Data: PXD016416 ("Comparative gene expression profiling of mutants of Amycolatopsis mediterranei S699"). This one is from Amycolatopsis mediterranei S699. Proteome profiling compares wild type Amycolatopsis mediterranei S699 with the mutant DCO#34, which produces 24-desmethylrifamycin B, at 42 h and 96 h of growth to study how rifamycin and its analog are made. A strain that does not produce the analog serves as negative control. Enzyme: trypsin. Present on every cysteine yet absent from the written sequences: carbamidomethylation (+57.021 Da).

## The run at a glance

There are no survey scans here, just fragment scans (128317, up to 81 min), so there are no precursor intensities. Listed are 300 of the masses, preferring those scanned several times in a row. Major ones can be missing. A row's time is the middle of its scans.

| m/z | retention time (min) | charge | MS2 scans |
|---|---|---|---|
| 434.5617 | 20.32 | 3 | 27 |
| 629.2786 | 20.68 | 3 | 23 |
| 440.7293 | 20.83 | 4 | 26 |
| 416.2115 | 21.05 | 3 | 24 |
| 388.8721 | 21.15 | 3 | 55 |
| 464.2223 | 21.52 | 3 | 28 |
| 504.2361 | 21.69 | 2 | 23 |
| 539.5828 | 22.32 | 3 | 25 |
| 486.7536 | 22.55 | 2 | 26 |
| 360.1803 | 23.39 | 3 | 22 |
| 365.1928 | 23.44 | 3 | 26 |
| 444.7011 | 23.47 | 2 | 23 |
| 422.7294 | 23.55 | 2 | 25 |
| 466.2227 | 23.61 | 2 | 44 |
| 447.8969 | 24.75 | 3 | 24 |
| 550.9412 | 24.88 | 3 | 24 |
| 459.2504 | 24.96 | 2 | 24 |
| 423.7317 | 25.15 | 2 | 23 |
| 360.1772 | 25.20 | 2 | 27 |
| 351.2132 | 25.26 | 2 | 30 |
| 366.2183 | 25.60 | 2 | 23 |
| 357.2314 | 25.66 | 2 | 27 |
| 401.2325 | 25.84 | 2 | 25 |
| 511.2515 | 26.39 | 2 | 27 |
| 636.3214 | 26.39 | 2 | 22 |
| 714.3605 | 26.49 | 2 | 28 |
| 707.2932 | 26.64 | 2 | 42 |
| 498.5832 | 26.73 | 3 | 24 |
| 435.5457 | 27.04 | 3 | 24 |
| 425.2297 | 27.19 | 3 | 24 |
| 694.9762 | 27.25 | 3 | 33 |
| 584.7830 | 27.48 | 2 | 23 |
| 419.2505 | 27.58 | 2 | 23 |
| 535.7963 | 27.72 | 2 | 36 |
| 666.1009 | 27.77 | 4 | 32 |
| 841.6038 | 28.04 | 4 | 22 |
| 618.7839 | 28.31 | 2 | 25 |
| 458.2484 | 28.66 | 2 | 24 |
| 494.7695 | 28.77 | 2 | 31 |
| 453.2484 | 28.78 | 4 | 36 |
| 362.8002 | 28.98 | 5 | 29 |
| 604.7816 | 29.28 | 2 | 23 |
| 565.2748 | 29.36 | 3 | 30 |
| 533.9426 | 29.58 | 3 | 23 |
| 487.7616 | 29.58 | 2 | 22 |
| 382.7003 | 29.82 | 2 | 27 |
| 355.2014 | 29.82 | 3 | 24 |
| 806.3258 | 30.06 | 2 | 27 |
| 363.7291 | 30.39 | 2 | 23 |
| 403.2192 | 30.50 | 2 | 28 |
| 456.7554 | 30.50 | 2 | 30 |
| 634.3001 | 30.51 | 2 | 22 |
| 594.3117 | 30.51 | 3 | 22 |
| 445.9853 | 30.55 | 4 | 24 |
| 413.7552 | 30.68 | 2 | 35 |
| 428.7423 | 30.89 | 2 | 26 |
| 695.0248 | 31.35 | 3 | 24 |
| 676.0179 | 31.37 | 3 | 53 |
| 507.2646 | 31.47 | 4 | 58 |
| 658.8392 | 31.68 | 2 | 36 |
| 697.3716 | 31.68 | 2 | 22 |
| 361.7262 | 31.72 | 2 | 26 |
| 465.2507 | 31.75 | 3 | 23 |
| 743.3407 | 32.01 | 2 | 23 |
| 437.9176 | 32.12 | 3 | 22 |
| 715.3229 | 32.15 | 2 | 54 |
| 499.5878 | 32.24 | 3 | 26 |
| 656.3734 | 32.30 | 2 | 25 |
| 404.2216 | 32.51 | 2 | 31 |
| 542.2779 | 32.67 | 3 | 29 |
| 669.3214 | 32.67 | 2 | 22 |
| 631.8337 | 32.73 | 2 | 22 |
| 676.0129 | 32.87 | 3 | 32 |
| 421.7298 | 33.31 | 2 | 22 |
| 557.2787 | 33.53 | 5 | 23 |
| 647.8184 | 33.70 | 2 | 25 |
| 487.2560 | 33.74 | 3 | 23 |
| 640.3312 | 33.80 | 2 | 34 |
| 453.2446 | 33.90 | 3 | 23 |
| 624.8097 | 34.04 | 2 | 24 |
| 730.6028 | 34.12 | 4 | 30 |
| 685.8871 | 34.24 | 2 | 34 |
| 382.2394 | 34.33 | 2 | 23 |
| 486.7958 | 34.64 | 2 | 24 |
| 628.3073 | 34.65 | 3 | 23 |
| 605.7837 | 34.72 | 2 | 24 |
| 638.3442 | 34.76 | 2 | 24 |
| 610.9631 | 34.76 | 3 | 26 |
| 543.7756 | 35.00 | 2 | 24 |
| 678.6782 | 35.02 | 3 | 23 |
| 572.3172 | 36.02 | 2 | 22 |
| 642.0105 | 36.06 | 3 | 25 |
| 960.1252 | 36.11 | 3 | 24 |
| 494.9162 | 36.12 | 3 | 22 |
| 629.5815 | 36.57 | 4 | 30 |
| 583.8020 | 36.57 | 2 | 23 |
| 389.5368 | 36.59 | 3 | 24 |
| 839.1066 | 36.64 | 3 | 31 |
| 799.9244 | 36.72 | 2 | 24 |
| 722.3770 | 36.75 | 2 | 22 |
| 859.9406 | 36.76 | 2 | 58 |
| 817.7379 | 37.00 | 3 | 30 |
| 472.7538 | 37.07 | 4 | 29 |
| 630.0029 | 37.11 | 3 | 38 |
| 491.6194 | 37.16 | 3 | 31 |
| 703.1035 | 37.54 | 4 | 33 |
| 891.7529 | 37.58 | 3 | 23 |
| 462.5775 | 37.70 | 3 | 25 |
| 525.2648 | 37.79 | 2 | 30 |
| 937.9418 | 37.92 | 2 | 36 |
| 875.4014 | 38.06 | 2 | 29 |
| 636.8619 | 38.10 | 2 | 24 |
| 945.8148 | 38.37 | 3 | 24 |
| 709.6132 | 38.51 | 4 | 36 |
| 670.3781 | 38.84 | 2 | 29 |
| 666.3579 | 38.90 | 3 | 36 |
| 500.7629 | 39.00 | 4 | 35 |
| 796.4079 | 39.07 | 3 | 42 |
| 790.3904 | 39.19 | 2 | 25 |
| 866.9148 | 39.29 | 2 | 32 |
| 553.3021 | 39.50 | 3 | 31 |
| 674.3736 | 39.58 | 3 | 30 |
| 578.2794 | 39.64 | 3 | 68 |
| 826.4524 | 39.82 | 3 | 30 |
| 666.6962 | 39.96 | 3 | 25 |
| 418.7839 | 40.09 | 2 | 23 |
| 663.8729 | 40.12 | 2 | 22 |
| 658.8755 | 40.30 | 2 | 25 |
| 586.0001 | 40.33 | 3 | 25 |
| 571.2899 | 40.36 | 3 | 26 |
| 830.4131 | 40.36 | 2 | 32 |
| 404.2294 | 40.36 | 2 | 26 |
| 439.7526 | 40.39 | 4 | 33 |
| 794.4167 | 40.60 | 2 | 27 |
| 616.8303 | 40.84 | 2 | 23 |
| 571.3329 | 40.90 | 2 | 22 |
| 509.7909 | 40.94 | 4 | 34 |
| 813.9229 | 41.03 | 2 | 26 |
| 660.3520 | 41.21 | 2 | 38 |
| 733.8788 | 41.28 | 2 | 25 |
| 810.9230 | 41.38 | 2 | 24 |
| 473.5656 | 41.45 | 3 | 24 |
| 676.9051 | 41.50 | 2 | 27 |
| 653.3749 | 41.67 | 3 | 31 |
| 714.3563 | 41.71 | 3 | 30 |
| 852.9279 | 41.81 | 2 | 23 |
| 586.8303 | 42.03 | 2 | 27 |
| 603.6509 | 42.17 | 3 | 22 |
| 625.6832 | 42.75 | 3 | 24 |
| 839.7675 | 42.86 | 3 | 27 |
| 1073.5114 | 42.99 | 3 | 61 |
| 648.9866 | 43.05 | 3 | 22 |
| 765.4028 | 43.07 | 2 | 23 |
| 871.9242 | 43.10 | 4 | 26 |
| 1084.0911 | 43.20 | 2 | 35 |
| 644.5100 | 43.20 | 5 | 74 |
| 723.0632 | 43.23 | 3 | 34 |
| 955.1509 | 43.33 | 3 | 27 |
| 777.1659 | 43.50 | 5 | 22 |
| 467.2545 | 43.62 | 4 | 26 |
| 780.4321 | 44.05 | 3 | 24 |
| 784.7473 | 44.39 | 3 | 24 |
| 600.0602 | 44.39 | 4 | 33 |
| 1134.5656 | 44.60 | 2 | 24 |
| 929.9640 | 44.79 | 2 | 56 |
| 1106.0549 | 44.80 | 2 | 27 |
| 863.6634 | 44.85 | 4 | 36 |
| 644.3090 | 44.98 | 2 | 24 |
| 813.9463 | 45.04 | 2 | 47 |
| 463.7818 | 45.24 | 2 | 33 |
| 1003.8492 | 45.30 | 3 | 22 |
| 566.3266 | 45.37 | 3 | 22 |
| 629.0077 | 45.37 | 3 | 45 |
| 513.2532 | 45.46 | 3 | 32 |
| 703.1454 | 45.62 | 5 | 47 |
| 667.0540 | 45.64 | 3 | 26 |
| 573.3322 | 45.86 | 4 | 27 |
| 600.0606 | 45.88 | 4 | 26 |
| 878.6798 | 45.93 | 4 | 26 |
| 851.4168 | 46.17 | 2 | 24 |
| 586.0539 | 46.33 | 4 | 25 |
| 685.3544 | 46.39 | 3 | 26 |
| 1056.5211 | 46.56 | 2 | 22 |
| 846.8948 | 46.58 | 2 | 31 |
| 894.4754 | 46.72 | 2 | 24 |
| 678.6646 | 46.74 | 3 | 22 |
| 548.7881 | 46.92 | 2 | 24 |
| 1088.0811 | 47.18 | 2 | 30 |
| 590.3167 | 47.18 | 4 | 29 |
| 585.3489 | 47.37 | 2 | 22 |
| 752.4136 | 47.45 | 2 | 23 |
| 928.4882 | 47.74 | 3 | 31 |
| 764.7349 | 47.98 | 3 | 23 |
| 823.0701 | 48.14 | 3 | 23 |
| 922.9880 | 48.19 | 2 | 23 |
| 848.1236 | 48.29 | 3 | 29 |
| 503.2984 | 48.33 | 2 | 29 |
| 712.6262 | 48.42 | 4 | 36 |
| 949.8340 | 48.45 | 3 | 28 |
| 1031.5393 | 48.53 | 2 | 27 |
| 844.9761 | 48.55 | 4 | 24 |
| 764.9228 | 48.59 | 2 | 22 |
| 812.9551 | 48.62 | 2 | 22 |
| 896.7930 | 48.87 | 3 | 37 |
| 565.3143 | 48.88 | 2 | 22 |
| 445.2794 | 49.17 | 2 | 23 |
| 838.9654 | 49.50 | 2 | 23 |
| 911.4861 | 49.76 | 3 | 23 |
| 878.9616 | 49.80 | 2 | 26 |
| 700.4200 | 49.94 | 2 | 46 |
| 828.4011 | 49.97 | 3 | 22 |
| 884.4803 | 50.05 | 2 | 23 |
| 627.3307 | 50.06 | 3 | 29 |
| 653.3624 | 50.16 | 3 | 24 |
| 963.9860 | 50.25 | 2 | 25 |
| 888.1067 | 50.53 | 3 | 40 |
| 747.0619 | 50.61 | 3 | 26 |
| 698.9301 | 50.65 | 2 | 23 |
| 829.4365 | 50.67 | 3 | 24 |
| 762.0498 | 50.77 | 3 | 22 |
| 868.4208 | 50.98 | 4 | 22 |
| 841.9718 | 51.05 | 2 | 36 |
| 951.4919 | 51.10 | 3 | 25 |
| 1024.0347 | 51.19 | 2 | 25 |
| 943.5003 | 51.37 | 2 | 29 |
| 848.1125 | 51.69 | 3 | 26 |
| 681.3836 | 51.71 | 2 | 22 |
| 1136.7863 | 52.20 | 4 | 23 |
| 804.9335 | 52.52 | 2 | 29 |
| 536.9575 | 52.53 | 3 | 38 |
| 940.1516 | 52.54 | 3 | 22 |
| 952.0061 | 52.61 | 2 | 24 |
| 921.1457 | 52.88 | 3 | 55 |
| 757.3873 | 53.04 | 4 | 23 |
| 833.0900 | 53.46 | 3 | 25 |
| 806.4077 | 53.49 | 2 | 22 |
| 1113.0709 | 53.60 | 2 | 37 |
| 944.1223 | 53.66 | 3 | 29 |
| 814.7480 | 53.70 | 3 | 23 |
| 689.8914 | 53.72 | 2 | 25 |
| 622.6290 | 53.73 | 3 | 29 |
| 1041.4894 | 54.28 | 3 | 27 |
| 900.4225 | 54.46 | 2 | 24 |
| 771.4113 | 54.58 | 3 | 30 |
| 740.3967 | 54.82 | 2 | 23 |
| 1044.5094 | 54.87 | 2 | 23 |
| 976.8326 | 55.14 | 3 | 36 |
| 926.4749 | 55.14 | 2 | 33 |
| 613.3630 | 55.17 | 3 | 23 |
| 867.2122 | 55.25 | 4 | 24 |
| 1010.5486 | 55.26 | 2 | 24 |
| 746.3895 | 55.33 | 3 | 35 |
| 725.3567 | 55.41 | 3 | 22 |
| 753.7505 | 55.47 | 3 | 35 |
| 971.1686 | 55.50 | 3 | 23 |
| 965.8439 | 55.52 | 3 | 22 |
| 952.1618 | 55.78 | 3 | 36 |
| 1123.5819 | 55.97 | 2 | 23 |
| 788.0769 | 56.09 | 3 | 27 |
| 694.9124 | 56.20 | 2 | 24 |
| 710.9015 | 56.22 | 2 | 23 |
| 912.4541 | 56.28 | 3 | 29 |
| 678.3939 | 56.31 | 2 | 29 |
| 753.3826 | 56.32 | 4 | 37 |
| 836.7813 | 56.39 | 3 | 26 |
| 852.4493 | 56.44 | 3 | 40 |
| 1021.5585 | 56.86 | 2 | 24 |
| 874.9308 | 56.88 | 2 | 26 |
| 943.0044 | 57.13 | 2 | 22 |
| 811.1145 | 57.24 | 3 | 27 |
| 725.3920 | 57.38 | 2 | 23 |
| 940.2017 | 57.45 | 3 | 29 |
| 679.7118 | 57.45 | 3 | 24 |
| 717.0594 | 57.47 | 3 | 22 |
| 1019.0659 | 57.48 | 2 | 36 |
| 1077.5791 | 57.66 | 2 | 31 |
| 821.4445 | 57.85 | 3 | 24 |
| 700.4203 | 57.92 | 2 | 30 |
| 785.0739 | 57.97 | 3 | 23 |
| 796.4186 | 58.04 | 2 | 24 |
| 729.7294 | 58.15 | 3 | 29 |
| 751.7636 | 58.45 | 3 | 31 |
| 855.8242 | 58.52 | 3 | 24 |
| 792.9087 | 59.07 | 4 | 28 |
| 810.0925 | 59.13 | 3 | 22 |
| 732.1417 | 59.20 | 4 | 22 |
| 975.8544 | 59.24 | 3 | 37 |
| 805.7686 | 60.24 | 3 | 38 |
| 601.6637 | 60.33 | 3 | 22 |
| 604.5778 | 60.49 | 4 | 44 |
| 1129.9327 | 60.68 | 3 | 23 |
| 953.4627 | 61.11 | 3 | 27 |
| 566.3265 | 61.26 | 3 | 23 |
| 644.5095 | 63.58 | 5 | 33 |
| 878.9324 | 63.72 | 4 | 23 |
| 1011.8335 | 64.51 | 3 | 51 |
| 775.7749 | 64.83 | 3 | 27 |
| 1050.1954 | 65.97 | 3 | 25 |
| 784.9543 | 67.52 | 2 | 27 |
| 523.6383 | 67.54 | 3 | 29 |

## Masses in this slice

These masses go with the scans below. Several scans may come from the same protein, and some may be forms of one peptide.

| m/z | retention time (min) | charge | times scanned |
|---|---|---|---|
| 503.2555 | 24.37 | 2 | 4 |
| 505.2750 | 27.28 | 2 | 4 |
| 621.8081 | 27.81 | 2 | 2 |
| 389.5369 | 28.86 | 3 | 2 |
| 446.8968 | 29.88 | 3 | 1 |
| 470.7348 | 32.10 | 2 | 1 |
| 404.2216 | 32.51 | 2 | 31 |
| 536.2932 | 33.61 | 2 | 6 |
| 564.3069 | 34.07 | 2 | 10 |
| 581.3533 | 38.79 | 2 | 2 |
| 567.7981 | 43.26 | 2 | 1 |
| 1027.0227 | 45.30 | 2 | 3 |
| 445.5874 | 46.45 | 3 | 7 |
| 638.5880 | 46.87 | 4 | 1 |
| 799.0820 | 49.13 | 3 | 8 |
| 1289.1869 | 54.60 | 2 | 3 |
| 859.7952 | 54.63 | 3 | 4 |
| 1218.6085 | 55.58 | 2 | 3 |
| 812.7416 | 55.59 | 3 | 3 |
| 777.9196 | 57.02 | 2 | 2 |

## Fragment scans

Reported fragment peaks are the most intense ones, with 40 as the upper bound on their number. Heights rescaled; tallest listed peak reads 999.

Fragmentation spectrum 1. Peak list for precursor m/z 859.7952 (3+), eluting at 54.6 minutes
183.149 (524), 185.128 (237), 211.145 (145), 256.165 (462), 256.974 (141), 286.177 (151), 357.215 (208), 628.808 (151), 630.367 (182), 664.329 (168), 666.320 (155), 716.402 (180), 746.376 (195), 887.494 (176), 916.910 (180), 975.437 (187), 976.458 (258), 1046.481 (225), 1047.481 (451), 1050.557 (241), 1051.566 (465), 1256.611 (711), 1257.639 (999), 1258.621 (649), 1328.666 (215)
Best candidate: AIAITPGLESPTVAPLADDDWVAVR - 0.90
Source protein: ATP phosphoribosyltransferase (hisG, A0A9R0NZK0)
Annotation: y5 at 630.367; y8 at 975.437; y9 at 1046.481; y11 at 1256.611; y11++ at 628.808; y12++ at 664.329; b2 at 185.128; b3 at 256.165; b11 at 1050.557

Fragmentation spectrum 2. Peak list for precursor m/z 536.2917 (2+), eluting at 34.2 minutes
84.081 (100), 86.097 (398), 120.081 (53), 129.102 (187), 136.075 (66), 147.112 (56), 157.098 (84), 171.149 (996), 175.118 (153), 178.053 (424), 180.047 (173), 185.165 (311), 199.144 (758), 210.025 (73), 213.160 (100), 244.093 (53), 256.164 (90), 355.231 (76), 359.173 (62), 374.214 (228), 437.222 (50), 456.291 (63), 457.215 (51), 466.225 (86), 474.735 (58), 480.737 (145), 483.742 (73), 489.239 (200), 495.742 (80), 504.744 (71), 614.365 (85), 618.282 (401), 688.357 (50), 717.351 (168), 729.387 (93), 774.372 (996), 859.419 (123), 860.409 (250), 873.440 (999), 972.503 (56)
Best candidate: VVVGVEDQAR - 0.99
Source protein: Glyoxalase/bleomycin resistance protein/dioxygenase (RAM_40765, A0A9R0UD90)
Annotation: y1 at 175.118; y3 at 374.214; y4 at 489.239; y5 at 618.282; y6 at 717.351; y7 at 774.372; y8 at 873.440; y8++ at 437.222; y9 at 972.503; b2 at 199.144; b4 at 355.231; a2 at 171.149; int(VG-CO) at 129.102; int(VG) at 157.098; int(DQ) at 244.093; int(VVG) at 256.164

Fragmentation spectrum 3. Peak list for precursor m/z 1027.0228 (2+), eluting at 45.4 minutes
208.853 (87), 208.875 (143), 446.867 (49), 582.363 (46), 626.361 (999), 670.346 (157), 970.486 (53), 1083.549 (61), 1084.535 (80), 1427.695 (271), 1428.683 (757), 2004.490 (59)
Best candidate: [+42.0106]-TFPIVDRPDTGADPSAPVR - 0.60; or something else - 0.40
Source protein: Phosphoglycolate phosphatase (RAM_03215, A0A9R0U638), if the peptide is right
Annotation: y6 at 626.361; y10 at 970.486; b9 at 1083.549; b13 at 1427.695

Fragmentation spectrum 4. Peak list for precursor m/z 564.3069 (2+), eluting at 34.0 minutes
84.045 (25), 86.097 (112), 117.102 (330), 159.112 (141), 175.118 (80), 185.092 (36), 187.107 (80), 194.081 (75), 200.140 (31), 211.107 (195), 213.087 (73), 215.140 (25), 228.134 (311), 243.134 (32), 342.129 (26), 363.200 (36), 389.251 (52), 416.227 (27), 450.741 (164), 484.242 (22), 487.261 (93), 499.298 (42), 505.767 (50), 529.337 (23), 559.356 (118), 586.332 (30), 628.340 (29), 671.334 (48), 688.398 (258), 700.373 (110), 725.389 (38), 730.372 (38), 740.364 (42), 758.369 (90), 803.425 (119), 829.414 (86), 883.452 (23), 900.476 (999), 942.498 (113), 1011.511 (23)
Best candidate: VQPDEGITLR - 0.99
Source protein: Glucose-6-phosphate 1-dehydrogenase (zwf, A0A9R0U899)
Annotation: y1 at 175.118; y3 at 389.251; y5 at 559.356; y6 at 688.398; y7 at 803.425; y8 at 900.476; y8++ at 450.741; b2 at 228.134; y8-NH3 at 883.452; y9-NH3 at 1011.511; y9-H2O++ at 505.767; b2-NH3 at 211.107; a2 at 200.140; int(PD-CO) at 185.092; int(PD) at 213.087; int(IT) at 215.140; int(PDE) at 342.129; imm. E-H2O at 84.045; imm. L/I at 86.097

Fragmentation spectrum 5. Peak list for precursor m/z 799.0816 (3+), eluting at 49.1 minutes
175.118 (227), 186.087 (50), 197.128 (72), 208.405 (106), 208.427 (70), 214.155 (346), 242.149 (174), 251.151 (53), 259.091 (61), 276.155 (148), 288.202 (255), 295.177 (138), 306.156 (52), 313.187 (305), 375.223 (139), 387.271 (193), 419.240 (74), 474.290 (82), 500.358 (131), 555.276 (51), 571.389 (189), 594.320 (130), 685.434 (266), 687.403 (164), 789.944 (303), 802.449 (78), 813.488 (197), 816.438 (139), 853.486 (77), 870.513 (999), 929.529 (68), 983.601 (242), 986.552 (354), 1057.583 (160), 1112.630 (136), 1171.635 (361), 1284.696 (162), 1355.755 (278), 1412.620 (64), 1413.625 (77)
Best candidate: APHLPFDSTSTEELGQNALVIR - 0.99
Source protein: Glucose-6-phosphate 1-dehydrogenase (zwf, A0A9R0U899)
Annotation: y1 at 175.118; y2 at 288.202; y3 at 387.271; y4 at 500.358; y5 at 571.389; y6 at 685.434; y7 at 813.488; y8 at 870.513; y9 at 983.601; y10 at 1112.630; b3 at 306.156; b4 at 419.240; b13 at 1412.620; y8-NH3 at 853.486; int(GQ) at 186.087; int(HL) at 251.151; int(EE) at 259.091; b13 iso1 at 1413.625
Likely co-fragmented peptide: QIAINAGLEGGVVVEK, 2+, precursor 798.95. Ions: b2 at 242.149; y2 at 276.155; b3 at 313.187; y3 at 375.223; y4 at 474.290; y7 at 687.403; y9 at 929.529; y10 at 986.552; y11 at 1057.583; y12 at 1171.635; y14 at 1355.755

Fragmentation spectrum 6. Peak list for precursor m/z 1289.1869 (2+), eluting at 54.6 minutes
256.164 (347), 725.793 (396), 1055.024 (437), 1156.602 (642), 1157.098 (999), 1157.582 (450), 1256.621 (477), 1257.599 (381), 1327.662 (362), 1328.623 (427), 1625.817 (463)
Best candidate: AIAITPGLESPTVAPLADDDWVAVR - 0.60; or something else - 0.40
Source protein: ATP phosphoribosyltransferase (hisG, A0A9R0NZK0), if the peptide is right
Annotation: y11 at 1256.621; y12 at 1327.662; b3 at 256.164

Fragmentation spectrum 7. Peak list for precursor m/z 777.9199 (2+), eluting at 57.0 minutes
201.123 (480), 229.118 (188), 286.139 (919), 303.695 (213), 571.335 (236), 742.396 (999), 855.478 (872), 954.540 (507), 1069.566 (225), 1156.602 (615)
Best candidate: DLGLSDVLGNPWLR - 0.99
Source protein: Dipeptide/oligopeptide/nickel ABC transporter permease (RAM_41240, A0A9R0P5N1)
Annotation: y4 at 571.335; y6 at 742.396; y7 at 855.478; y8 at 954.540; y9 at 1069.566; y10 at 1156.602; b2 at 229.118; b3 at 286.139; a2 at 201.123

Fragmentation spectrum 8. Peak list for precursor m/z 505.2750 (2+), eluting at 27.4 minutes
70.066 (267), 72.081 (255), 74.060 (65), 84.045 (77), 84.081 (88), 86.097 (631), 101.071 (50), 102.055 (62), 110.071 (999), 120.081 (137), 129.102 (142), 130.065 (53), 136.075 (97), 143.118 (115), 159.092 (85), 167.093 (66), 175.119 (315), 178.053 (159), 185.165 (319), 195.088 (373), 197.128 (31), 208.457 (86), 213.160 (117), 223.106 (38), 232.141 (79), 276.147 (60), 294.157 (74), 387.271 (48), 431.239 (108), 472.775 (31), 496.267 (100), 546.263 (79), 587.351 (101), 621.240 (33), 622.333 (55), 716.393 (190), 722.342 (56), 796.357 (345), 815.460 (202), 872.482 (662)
Best candidate: HGVEAEVIR - 0.99
Source protein: ATP phosphoribosyltransferase (hisG, A0A9R0NZK0)
Annotation: y1 at 175.119; y3 at 387.271; y5 at 587.351; y6 at 716.393; y7 at 815.460; y8 at 872.482; b2 at 195.088; b3 at 294.157; b7 at 722.342; b3-H2O at 276.147; a2 at 167.093; precursor-H2O++ at 496.267; int(VI-CO) at 185.165; int(VI) at 213.160; imm. V at 72.081; imm. E-H2O at 84.045; imm. L/I at 86.097; imm. E at 102.055; imm. H at 110.071

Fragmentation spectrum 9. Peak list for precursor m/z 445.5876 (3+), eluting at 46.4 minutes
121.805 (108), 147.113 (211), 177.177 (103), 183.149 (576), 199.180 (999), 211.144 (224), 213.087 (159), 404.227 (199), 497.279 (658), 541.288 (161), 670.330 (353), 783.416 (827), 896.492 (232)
Best candidate: ILDPILEHWAK - 0.99
Source protein: Glucose-6-phosphate 1-dehydrogenase (zwf, A0A9R0U899)
Annotation: y1 at 147.113; y3 at 404.227; y4 at 541.288; y5 at 670.330; y6 at 783.416; y7 at 896.492; y8++ at 497.279; a2 at 199.180; int(PI-CO) at 183.149; int(PI) at 211.144; int(DP) at 213.087

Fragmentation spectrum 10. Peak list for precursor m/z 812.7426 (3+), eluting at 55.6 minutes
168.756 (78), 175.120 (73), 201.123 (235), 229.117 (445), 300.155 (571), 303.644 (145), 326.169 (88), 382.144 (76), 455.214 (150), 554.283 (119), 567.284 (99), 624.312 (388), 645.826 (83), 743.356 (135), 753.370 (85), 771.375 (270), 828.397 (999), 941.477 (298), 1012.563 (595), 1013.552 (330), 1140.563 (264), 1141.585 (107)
Best candidate: DLALDSGAPVEEVQALGFGGSTFR - 0.90
Source protein: ATP phosphoribosyltransferase (hisG, A0A9R0NZK0)
Annotation: y1 at 175.120; y5 at 567.284; y6 at 624.312; y7 at 771.375; y8 at 828.397; y9 at 941.477; y11 at 1140.563; b2 at 229.117; b3 at 300.155; b8 at 743.356; y7-H2O at 753.370; a2 at 201.123; int(PVE) at 326.169; int(PVEE) at 455.214; int(PVEEV) at 554.283

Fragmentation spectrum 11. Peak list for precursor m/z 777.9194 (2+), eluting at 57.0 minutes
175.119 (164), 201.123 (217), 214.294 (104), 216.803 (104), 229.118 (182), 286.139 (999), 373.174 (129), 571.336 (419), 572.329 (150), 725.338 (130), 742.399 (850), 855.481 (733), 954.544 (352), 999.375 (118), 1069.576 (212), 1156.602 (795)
The same precursor as scan 7 and at about the same time. Shared peaks include scan 7's b2, b3, y4, y6, y7, y8, y9 and y10.
Best candidate: DLGLSDVLGNPWLR - 0.99
Source protein: Dipeptide/oligopeptide/nickel ABC transporter permease (RAM_41240, A0A9R0P5N1)
Annotation: y1 at 175.119; y4 at 571.336; y6 at 742.399; y7 at 855.481; y8 at 954.544; y9 at 1069.576; y10 at 1156.602; b2 at 229.118; b3 at 286.139; a2 at 201.123

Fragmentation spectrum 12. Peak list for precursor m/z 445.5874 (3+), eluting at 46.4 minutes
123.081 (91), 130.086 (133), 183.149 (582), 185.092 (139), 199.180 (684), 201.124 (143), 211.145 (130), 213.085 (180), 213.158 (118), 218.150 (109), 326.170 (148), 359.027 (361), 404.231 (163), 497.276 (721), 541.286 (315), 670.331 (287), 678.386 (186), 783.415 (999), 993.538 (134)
Same precursor as scan 9 and at about the same time. Recurring here: scan 9's y3, y4, y5, y6 and y8++.
Best candidate: ILDPILEHWAK - 0.99
Source protein: Glucose-6-phosphate 1-dehydrogenase (zwf, A0A9R0U899)
Annotation: y2 at 218.150; y3 at 404.231; y4 at 541.286; y5 at 670.331; y6 at 783.415; y8 at 993.538; y8++ at 497.276; y1-NH3 at 130.086; y2-NH3 at 201.124; a2 at 199.180; int(PI-CO) at 183.149; int(DP-CO) at 185.092; int(PI) at 211.145; int(DP) at 213.085; int(LDP) at 326.170

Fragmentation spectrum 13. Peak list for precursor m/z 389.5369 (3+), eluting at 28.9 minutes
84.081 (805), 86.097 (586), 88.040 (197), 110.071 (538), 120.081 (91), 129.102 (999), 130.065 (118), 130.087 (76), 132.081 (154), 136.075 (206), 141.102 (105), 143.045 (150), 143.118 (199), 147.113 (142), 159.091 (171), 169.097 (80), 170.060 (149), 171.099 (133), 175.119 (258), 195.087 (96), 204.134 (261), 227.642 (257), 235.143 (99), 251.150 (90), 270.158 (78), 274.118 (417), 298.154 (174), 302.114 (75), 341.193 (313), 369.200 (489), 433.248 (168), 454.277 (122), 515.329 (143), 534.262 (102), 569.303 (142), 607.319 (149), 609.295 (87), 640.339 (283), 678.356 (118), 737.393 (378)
Best candidate: DWKPADLHGK - 0.99
Source protein: ATP phosphoribosyltransferase (hisG, A0A9R0NZK0)
Annotation: y1 at 147.113; y2 at 204.134; y3 at 341.193; y3++ at 171.099; y4 at 454.277; y4++ at 227.642; y5 at 569.303; y6 at 640.339; y7 at 737.393; y7++ at 369.200; y8++ at 433.248; b2 at 302.114; y1-H2O at 129.102; y1-NH3 at 130.087; a1 at 88.040; a2 at 274.118; int(PA-CO) at 141.102; int(PA) at 169.097; int(HG) at 195.087; int(LH) at 251.150; int(PADLH) at 534.262; imm. K-NH3 at 84.081; imm. L/I at 86.097; imm. H at 110.071; imm. W at 159.091

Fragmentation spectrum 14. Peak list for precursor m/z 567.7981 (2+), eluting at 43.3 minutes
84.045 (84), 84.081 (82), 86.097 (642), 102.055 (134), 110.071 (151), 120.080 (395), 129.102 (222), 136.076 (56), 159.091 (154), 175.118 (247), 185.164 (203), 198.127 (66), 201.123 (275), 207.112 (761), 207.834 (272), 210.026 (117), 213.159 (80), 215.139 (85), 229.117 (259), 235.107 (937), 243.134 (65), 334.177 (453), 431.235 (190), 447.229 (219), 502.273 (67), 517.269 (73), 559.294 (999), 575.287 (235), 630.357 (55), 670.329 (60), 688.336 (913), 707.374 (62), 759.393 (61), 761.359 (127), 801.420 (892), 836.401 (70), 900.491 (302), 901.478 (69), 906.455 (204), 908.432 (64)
Best candidate: SFVLEGAGQAR - 0.99
Source protein: FAD-dependent oxidoreductase (RAM_27740, A0A9R0UAU2)
Annotation: y1 at 175.118; y4 at 431.235; y5 at 502.273; y6 at 559.294; y7 at 688.336; y8 at 801.420; y9 at 900.491; b2 at 235.107; b3 at 334.177; y7-H2O at 670.329; a2 at 207.112; int(VL-CO) at 185.164; int(VL) at 213.159; int(LE-CO) at 215.139; int(LE) at 243.134; imm. E-H2O at 84.045; imm. L/I at 86.097; imm. E at 102.055; imm. F at 120.080

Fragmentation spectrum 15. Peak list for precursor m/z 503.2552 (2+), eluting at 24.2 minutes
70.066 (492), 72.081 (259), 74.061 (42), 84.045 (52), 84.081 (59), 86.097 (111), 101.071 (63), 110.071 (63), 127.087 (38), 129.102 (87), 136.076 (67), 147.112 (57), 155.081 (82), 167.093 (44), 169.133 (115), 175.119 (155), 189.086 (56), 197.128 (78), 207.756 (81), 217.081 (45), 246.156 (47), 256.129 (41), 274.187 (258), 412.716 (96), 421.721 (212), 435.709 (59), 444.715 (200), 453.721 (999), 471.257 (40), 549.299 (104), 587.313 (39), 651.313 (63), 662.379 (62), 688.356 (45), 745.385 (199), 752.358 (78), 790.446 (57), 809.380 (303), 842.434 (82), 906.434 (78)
Best candidate: VPGTTM[+15.9949]EVR - 0.99
Source protein: Glucose-6-phosphate 1-dehydrogenase (zwf, A0A9R0U899)
Annotation: y1 at 175.119; y2 at 274.187; y5 at 651.313; y6 at 752.358; y7 at 809.380; y8 at 906.434; y8++ at 453.721; b2 at 197.128; y5-CH4SO at 587.313; y7-CH4SO at 745.385; y8-CH4SO at 842.434; y8-CH4SO++ at 421.721; y8-H2O++ at 444.715; a2 at 169.133; precursor-CH4SO++ at 471.257; int(PG-CO) at 127.087; int(PG) at 155.081; int(PGT) at 256.129; imm. P at 70.066; imm. V at 72.081; imm. T at 74.061; imm. E-H2O at 84.045

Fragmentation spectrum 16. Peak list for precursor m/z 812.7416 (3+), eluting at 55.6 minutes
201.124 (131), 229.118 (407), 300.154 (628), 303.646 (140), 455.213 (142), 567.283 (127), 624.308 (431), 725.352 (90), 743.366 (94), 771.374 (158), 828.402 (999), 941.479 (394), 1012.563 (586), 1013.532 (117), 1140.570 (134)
The same precursor as scan 10 and at about the same time. Recurring here: that scan's b3, b8, y5, y6, y7, y8, y9 and y11.
Best candidate: DLALDSGAPVEEVQALGFGGSTFR - 0.90
Source protein: ATP phosphoribosyltransferase (hisG, A0A9R0NZK0)
Annotation: y5 at 567.283; y6 at 624.308; y7 at 771.374; y8 at 828.402; y9 at 941.479; y11 at 1140.570; b2 at 229.118; b3 at 300.154; b8 at 743.366; y6-H2O++ at 303.646; b8-H2O at 725.352; a2 at 201.124; int(PVEE) at 455.213

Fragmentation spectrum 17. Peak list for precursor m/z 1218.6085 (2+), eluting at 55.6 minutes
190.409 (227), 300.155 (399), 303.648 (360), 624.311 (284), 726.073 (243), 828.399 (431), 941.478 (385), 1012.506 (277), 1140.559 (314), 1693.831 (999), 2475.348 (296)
The same neutral mass as scan 16, in a different charge state and at about the same time. Shared peaks include scan 16's b3, y6, y8, y9 and y11.
Best candidate: DLALDSGAPVEEVQALGFGGSTFR - 0.90
Source protein: ATP phosphoribosyltransferase (hisG, A0A9R0NZK0)
Annotation: y6 at 624.311; y8 at 828.399; y9 at 941.478; y10 at 1012.506; y11 at 1140.559; y16 at 1693.831; b3 at 300.155

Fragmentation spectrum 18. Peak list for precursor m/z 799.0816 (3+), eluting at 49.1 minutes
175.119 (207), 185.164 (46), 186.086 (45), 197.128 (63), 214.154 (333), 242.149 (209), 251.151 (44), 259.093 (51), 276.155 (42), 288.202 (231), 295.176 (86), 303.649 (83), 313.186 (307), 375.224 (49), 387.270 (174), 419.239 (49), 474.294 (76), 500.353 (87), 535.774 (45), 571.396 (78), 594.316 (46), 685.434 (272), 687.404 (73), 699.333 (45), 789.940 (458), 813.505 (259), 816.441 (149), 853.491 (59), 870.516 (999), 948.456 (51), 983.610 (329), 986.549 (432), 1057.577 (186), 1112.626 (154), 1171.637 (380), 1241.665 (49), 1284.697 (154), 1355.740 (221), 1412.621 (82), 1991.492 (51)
The same precursor as scan 5 and at about the same time. Shared peaks include that scan's y3, y4, y5, y6, y7, y8, y9 and y10.
Best candidate: APHLPFDSTSTEELGQNALVIR - 0.99
Source protein: Glucose-6-phosphate 1-dehydrogenase (zwf, A0A9R0U899)
Annotation: y1 at 175.119; y2 at 288.202; y3 at 387.270; y4 at 500.353; y5 at 571.396; y6 at 685.434; y7 at 813.505; y8 at 870.516; y9 at 983.610; y10 at 1112.626; y11 at 1241.665; b4 at 419.239; b13 at 1412.621; b18++ at 948.456; y8-NH3 at 853.491; int(GQ) at 186.086; int(HL) at 251.151; int(EE) at 259.093
Likely co-fragmented peptide: QIAINAGLEGGVVVEK, 2+, precursor 798.95. Ions: b2 at 242.149; y2 at 276.155; b3 at 313.186; y3 at 375.224; y4 at 474.294; y7 at 687.404; y8 at 816.441; y10 at 986.549; y12 at 1171.637

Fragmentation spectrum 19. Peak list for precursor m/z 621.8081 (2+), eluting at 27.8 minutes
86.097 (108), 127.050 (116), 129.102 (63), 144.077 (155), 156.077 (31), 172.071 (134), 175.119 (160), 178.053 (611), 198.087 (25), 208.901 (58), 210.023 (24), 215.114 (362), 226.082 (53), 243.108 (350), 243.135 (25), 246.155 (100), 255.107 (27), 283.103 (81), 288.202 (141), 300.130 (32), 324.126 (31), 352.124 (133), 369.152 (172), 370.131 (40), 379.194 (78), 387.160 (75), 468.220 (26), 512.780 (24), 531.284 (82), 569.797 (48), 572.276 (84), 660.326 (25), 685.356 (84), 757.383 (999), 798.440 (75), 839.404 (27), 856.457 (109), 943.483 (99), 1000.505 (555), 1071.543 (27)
Best candidate: no reliable match

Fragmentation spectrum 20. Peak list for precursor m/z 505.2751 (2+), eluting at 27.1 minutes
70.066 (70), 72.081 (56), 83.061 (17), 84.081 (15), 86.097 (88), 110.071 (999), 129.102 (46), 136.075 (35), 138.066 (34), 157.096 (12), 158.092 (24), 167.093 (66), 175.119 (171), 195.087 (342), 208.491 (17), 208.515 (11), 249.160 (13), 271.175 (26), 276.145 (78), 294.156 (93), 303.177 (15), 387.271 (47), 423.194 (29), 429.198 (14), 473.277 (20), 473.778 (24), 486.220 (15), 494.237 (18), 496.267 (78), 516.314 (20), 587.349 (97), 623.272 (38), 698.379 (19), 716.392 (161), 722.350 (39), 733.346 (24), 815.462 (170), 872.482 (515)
Same precursor as scan 8 and at about the same time. The peaks in common include that scan's b3, b7, y1, y3, y5, y6, y7 and y8.
Best candidate: HGVEAEVIR - 0.99
Source protein: ATP phosphoribosyltransferase (hisG, A0A9R0NZK0)
Annotation: y1 at 175.119; y3 at 387.271; y4 at 516.314; y5 at 587.349; y6 at 716.392; y7 at 815.462; y8 at 872.482; b2 at 195.087; b3 at 294.156; b4 at 423.194; b5 at 494.237; b6 at 623.272; b7 at 722.350; y1-NH3 at 158.092; y2-NH3 at 271.175; y6-H2O at 698.379; b3-H2O at 276.145; a2 at 167.093; precursor-H2O++ at 496.267; int(GV-CO) at 129.102; int(GV) at 157.096; int(VEAE) at 429.198; imm. V at 72.081; imm. L/I at 86.097; imm. H at 110.071

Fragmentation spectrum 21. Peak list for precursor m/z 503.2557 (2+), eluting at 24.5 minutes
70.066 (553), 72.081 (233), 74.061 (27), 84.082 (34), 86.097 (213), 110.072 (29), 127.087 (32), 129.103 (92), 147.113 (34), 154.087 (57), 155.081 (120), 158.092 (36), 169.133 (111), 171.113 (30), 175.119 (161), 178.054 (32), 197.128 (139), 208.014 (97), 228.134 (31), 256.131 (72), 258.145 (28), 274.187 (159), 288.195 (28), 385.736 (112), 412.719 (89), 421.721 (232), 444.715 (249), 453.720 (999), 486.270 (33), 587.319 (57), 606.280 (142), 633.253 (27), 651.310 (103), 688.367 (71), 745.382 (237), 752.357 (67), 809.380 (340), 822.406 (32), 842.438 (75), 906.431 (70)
The same precursor as scan 15 and at about the same time. The peaks in common include scan 15's b2, y1, y2, y5, y6, y7, y8 and y8++.
Best candidate: VPGTTM[+15.9949]EVR - 0.99
Source protein: Glucose-6-phosphate 1-dehydrogenase (zwf, A0A9R0U899)
Annotation: y1 at 175.119; y2 at 274.187; y5 at 651.310; y6 at 752.357; y7 at 809.380; y8 at 906.431; y8++ at 453.720; b2 at 197.128; y1-NH3 at 158.092; y7-CH4SO at 745.382; y8-CH4SO at 842.438; y8-CH4SO++ at 421.721; y8-H2O++ at 444.715; a2 at 169.133; int(PG-CO) at 127.087; int(PG) at 155.081; int(PGT) at 256.131; int(PGTTM[+15.9949]E) at 633.253; imm. P at 70.066; imm. V at 72.081; imm. T at 74.061

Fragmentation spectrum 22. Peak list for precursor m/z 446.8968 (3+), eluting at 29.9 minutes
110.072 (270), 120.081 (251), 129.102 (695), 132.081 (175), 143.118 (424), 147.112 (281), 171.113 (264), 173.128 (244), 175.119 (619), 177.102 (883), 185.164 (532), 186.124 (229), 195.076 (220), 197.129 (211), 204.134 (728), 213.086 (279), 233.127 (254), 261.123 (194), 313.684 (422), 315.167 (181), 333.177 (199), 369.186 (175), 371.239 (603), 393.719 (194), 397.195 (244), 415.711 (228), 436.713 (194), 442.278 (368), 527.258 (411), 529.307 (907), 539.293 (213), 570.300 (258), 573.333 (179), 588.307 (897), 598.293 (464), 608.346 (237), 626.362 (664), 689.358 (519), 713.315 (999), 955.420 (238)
Best candidate: RPDTGADPSAPVR - 0.99
Source protein: Phosphoglycolate phosphatase (RAM_03215, A0A9R0U638)
Annotation: y1 at 175.119; y3 at 371.239; y3++ at 186.124; y4 at 442.278; y5 at 529.307; y6 at 626.362; y6++ at 313.684; b3 at 369.186; b5 at 527.258; b6 at 598.293; b7 at 713.315; y6-H2O at 608.346; a6 at 570.300

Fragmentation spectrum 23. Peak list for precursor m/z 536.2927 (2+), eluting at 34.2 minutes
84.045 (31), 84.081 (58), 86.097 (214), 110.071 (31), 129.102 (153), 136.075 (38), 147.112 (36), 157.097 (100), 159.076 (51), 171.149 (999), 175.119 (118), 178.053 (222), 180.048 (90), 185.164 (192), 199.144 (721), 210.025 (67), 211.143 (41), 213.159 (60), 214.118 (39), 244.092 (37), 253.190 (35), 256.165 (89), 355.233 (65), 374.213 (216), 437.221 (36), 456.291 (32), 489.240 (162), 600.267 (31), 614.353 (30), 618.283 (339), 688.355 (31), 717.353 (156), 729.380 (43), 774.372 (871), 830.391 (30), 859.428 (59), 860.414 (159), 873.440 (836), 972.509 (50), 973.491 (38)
Same precursor as scan 2 and at about the same time. Recurring here: scan 2's y3, y4, y5, y6, y7, y8, y8++ and y9.
Best candidate: VVVGVEDQAR - 0.99
Source protein: Glyoxalase/bleomycin resistance protein/dioxygenase (RAM_40765, A0A9R0UD90)
Annotation: y1 at 175.119; y3 at 374.213; y4 at 489.240; y5 at 618.283; y6 at 717.353; y7 at 774.372; y8 at 873.440; y8++ at 437.221; y9 at 972.509; b2 at 199.144; b4 at 355.233; y5-H2O at 600.267; a2 at 171.149; int(VG-CO) at 129.102; int(VG) at 157.097; int(DQ) at 244.092; int(VVG) at 256.165; imm. E-H2O at 84.045

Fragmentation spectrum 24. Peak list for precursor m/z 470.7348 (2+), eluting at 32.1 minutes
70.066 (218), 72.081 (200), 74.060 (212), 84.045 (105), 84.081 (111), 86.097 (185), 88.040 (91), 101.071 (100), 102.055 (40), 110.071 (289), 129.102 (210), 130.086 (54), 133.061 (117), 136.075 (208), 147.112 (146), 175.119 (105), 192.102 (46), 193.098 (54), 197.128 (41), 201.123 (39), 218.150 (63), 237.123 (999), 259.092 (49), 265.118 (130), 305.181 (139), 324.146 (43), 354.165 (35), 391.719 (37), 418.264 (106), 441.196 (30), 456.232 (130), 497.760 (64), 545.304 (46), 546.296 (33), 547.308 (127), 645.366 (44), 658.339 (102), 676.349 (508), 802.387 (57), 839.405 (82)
Best candidate: TYEELSAK - 0.99
Source protein: Glyoxalase/bleomycin resistance protein/dioxygenase (RAM_40765, A0A9R0UD90)
Annotation: y1 at 147.112; y2 at 218.150; y3 at 305.181; y4 at 418.264; y5 at 547.308; y6 at 676.349; y7 at 839.405; b2 at 265.118; y1-H2O at 129.102; y1-NH3 at 130.086; y2-NH3 at 201.123; y6-H2O at 658.339; a1 at 74.060; a2 at 237.123; int(EE) at 259.092; imm. E-H2O at 84.045; imm. K-NH3 at 84.081; imm. L/I at 86.097; imm. E at 102.055; imm. Y at 136.075

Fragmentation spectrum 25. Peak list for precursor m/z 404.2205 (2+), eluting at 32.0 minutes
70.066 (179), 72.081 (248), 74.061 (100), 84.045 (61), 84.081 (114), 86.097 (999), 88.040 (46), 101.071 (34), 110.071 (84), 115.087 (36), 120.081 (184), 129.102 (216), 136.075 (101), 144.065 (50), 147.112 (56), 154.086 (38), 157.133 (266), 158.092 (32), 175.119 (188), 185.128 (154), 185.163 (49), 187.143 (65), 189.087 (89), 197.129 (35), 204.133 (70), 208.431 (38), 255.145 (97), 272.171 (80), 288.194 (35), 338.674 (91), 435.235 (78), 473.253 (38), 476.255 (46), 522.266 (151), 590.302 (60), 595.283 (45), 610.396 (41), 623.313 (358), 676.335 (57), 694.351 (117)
Best candidate: LATSYPR - 0.99
Source protein: ATP phosphoribosyltransferase (hisG, A0A9R0NZK0)
Annotation: y1 at 175.119; y2 at 272.171; y3 at 435.235; y4 at 522.266; y5 at 623.313; y6 at 694.351; b2 at 185.128; y1-NH3 at 158.092; y2-NH3 at 255.145; y6-H2O at 676.335; y6-H2O++ at 338.674; a2 at 157.133; int(TS) at 189.087; imm. P at 70.066; imm. T at 74.061; imm. L/I at 86.097; imm. Y at 136.075

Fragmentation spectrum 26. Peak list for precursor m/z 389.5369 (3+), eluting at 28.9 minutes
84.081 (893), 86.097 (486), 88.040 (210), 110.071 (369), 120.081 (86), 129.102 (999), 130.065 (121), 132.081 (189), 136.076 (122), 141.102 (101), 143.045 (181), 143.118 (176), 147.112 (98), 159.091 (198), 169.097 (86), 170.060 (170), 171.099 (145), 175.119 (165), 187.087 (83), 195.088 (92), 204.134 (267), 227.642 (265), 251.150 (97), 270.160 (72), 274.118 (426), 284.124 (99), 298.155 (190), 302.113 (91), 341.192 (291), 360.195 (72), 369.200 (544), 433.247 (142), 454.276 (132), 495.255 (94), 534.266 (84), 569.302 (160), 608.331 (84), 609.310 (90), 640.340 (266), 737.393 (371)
The same precursor as scan 13 and at about the same time. Shared peaks include that scan's y3++, y4, y4++, y5, y6, y7, y7++ and y8++.
Best candidate: DWKPADLHGK - 0.99
Source protein: ATP phosphoribosyltransferase (hisG, A0A9R0NZK0)
Annotation: y1 at 147.112; y2 at 204.134; y3 at 341.192; y3++ at 171.099; y4 at 454.276; y4++ at 227.642; y5 at 569.302; y6 at 640.340; y7 at 737.393; y7++ at 369.200; y8++ at 433.247; b2 at 302.113; y1-H2O at 129.102; y7-H2O++ at 360.195; a1 at 88.040; a2 at 274.118; int(PA-CO) at 141.102; int(PA) at 169.097; int(HG) at 195.088; int(LH) at 251.150; int(PAD) at 284.124; int(PADLH) at 534.266; imm. K-NH3 at 84.081; imm. L/I at 86.097; imm. H at 110.071; imm. W at 159.091

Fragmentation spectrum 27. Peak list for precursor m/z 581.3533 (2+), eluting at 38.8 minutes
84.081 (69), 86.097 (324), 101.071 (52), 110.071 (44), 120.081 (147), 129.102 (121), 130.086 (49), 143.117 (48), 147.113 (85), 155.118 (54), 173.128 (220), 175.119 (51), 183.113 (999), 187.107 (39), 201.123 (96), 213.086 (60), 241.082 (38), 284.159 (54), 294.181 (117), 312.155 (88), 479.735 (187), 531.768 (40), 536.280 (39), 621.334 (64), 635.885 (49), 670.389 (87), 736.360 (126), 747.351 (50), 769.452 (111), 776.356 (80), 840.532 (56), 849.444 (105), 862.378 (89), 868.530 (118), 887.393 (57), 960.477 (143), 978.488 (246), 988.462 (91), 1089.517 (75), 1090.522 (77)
Best candidate: RVTEIAVVFK - 0.90
Source protein: Glucose-6-phosphate 1-dehydrogenase (zwf, A0A9R0U899)
Annotation: y1 at 147.113; y2 at 294.181; b6 at 670.389; b7 at 769.452; b8 at 868.530; y1-H2O at 129.102; y1-NH3 at 130.086; a8 at 840.532; imm. K-NH3 at 84.081; imm. L/I at 86.097; imm. F at 120.081

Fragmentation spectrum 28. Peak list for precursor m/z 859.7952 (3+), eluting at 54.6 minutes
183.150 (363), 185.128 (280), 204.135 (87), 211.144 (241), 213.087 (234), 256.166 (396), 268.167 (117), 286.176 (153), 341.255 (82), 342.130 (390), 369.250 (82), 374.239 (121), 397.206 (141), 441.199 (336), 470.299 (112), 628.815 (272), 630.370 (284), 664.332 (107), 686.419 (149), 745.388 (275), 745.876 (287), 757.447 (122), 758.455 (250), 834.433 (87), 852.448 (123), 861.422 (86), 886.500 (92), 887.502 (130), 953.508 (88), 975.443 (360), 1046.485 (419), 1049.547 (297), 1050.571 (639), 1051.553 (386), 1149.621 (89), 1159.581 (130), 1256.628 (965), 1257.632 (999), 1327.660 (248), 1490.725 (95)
Same precursor as scan 1 and at about the same time. Shared peaks include scan 1's b3, b11, y5, y8, y9, y11, y11++ and y12++.
Best candidate: AIAITPGLESPTVAPLADDDWVAVR - 0.90
Source protein: ATP phosphoribosyltransferase (hisG, A0A9R0NZK0)
Annotation: y5 at 630.370; y6 at 745.388; y8 at 975.443; y9 at 1046.485; y10 at 1159.581; y11 at 1256.628; y11++ at 628.815; y12 at 1327.660; y12++ at 664.332; b2 at 185.128; b3 at 256.166; b4 at 369.250; b5 at 470.299; b11 at 1050.571; a4 at 341.255; int(PL-CO) at 183.150; int(PL) at 211.144; int(PGL) at 268.167; int(AIT) at 286.176; int(PGLE) at 397.206; y11 iso1 at 1257.632
Likely co-fragmented peptide: LDPDEVYEAALQGLGK, 2+, precursor 859.44. Ions: y2 at 204.135; y4 at 374.239; b4 at 441.199; y7 at 686.419; y9 at 886.500

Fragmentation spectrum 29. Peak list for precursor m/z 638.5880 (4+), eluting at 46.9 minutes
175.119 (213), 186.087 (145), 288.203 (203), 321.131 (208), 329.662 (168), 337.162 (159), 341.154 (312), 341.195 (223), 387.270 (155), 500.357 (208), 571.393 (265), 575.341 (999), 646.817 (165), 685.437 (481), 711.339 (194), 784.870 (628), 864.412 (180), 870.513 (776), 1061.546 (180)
Compared with scan 5, the neutral mass is about 156.10 Da heavier. Recurring here: that scan's y1, y2, y3, y4, y5, y6 and y8. Shifted by that mass: that scan's b4 to 575.341 (b5 here).
Best candidate: RAPHLPFDSTSTEELGQNALVIR - 0.90
Source protein: Glucose-6-phosphate 1-dehydrogenase (zwf, A0A9R0U899)
Annotation: y1 at 175.119; y2 at 288.203; y3 at 387.270; y4 at 500.357; y5 at 571.393; y6 at 685.437; y8 at 870.513; b5 at 575.341; b14++ at 784.870; b12-H2O++ at 646.817; b13-H2O++ at 711.339; int(GQ) at 186.087

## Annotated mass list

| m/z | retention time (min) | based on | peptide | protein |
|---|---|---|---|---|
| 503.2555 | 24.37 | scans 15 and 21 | VPGTTM[+15.9949]EVR | zwf |
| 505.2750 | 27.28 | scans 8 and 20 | HGVEAEVIR | hisG |
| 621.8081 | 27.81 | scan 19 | unlabelled | - |
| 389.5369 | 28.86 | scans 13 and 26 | DWKPADLHGK | hisG |
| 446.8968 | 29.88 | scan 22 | RPDTGADPSAPVR | Phosphoglycolate phosphatase (A0A9R0U638) |
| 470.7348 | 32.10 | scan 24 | TYEELSAK | Glyoxalase/bleomycin resistance protein/dioxygenase (A0A9R0UD90) |
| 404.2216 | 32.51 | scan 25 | LATSYPR | hisG |
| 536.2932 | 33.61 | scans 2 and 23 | VVVGVEDQAR | Glyoxalase/bleomycin resistance protein/dioxygenase (A0A9R0UD90) |
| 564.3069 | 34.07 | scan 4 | VQPDEGITLR | zwf |
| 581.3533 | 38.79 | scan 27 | RVTEIAVVFK | zwf |
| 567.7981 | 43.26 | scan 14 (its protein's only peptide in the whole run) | SFVLEGAGQAR | FAD-dependent oxidoreductase (A0A9R0UAU2) (rests on one peptide) |
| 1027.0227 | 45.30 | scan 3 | [+42.0106]-TFPIVDRPDTGADPSAPVR (uncertain) | Phosphoglycolate phosphatase (A0A9R0U638), if the peptide is right |
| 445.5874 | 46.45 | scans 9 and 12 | ILDPILEHWAK | zwf |
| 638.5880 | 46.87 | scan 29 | RAPHLPFDSTSTEELGQNALVIR | zwf |
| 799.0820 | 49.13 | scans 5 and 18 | APHLPFDSTSTEELGQNALVIR | zwf |
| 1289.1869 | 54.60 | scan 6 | AIAITPGLESPTVAPLADDDWVAVR (uncertain) | hisG, if the peptide is right |
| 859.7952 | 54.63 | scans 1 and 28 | AIAITPGLESPTVAPLADDDWVAVR | hisG |
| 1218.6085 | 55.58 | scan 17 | DLALDSGAPVEEVQALGFGGSTFR | hisG |
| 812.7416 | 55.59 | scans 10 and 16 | DLALDSGAPVEEVQALGFGGSTFR | hisG |
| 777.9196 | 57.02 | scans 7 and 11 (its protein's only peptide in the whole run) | DLGLSDVLGNPWLR | Dipeptide/oligopeptide/nickel ABC transporter permease (A0A9R0P5N1) (rests on one peptide) |

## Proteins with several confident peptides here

- Scans 1, 8, 10, 13, 16, 17, 20, 25, 26 and 28: 5 peptides of ATP phosphoribosyltransferase (hisG, A0A9R0NZK0). These scans cover residues 70-93, 101-110, 112-118, 127-135 and 224-248 of its 281 residues. Scan 6 may belong here too.
- Scans 2, 23 and 24: 2 peptides of Glyoxalase/bleomycin resistance protein/dioxygenase (RAM_40765, A0A9R0UD90). These scans cover residues 9-18 and 87-94 of its 127 residues.
- Scans 4, 5, 9, 12, 15, 18, 21, 27 and 29: 6 peptides of Glucose-6-phosphate 1-dehydrogenase (zwf, A0A9R0U899). These scans cover residues 364-406, 411-419 and 466-476 of its 507 residues.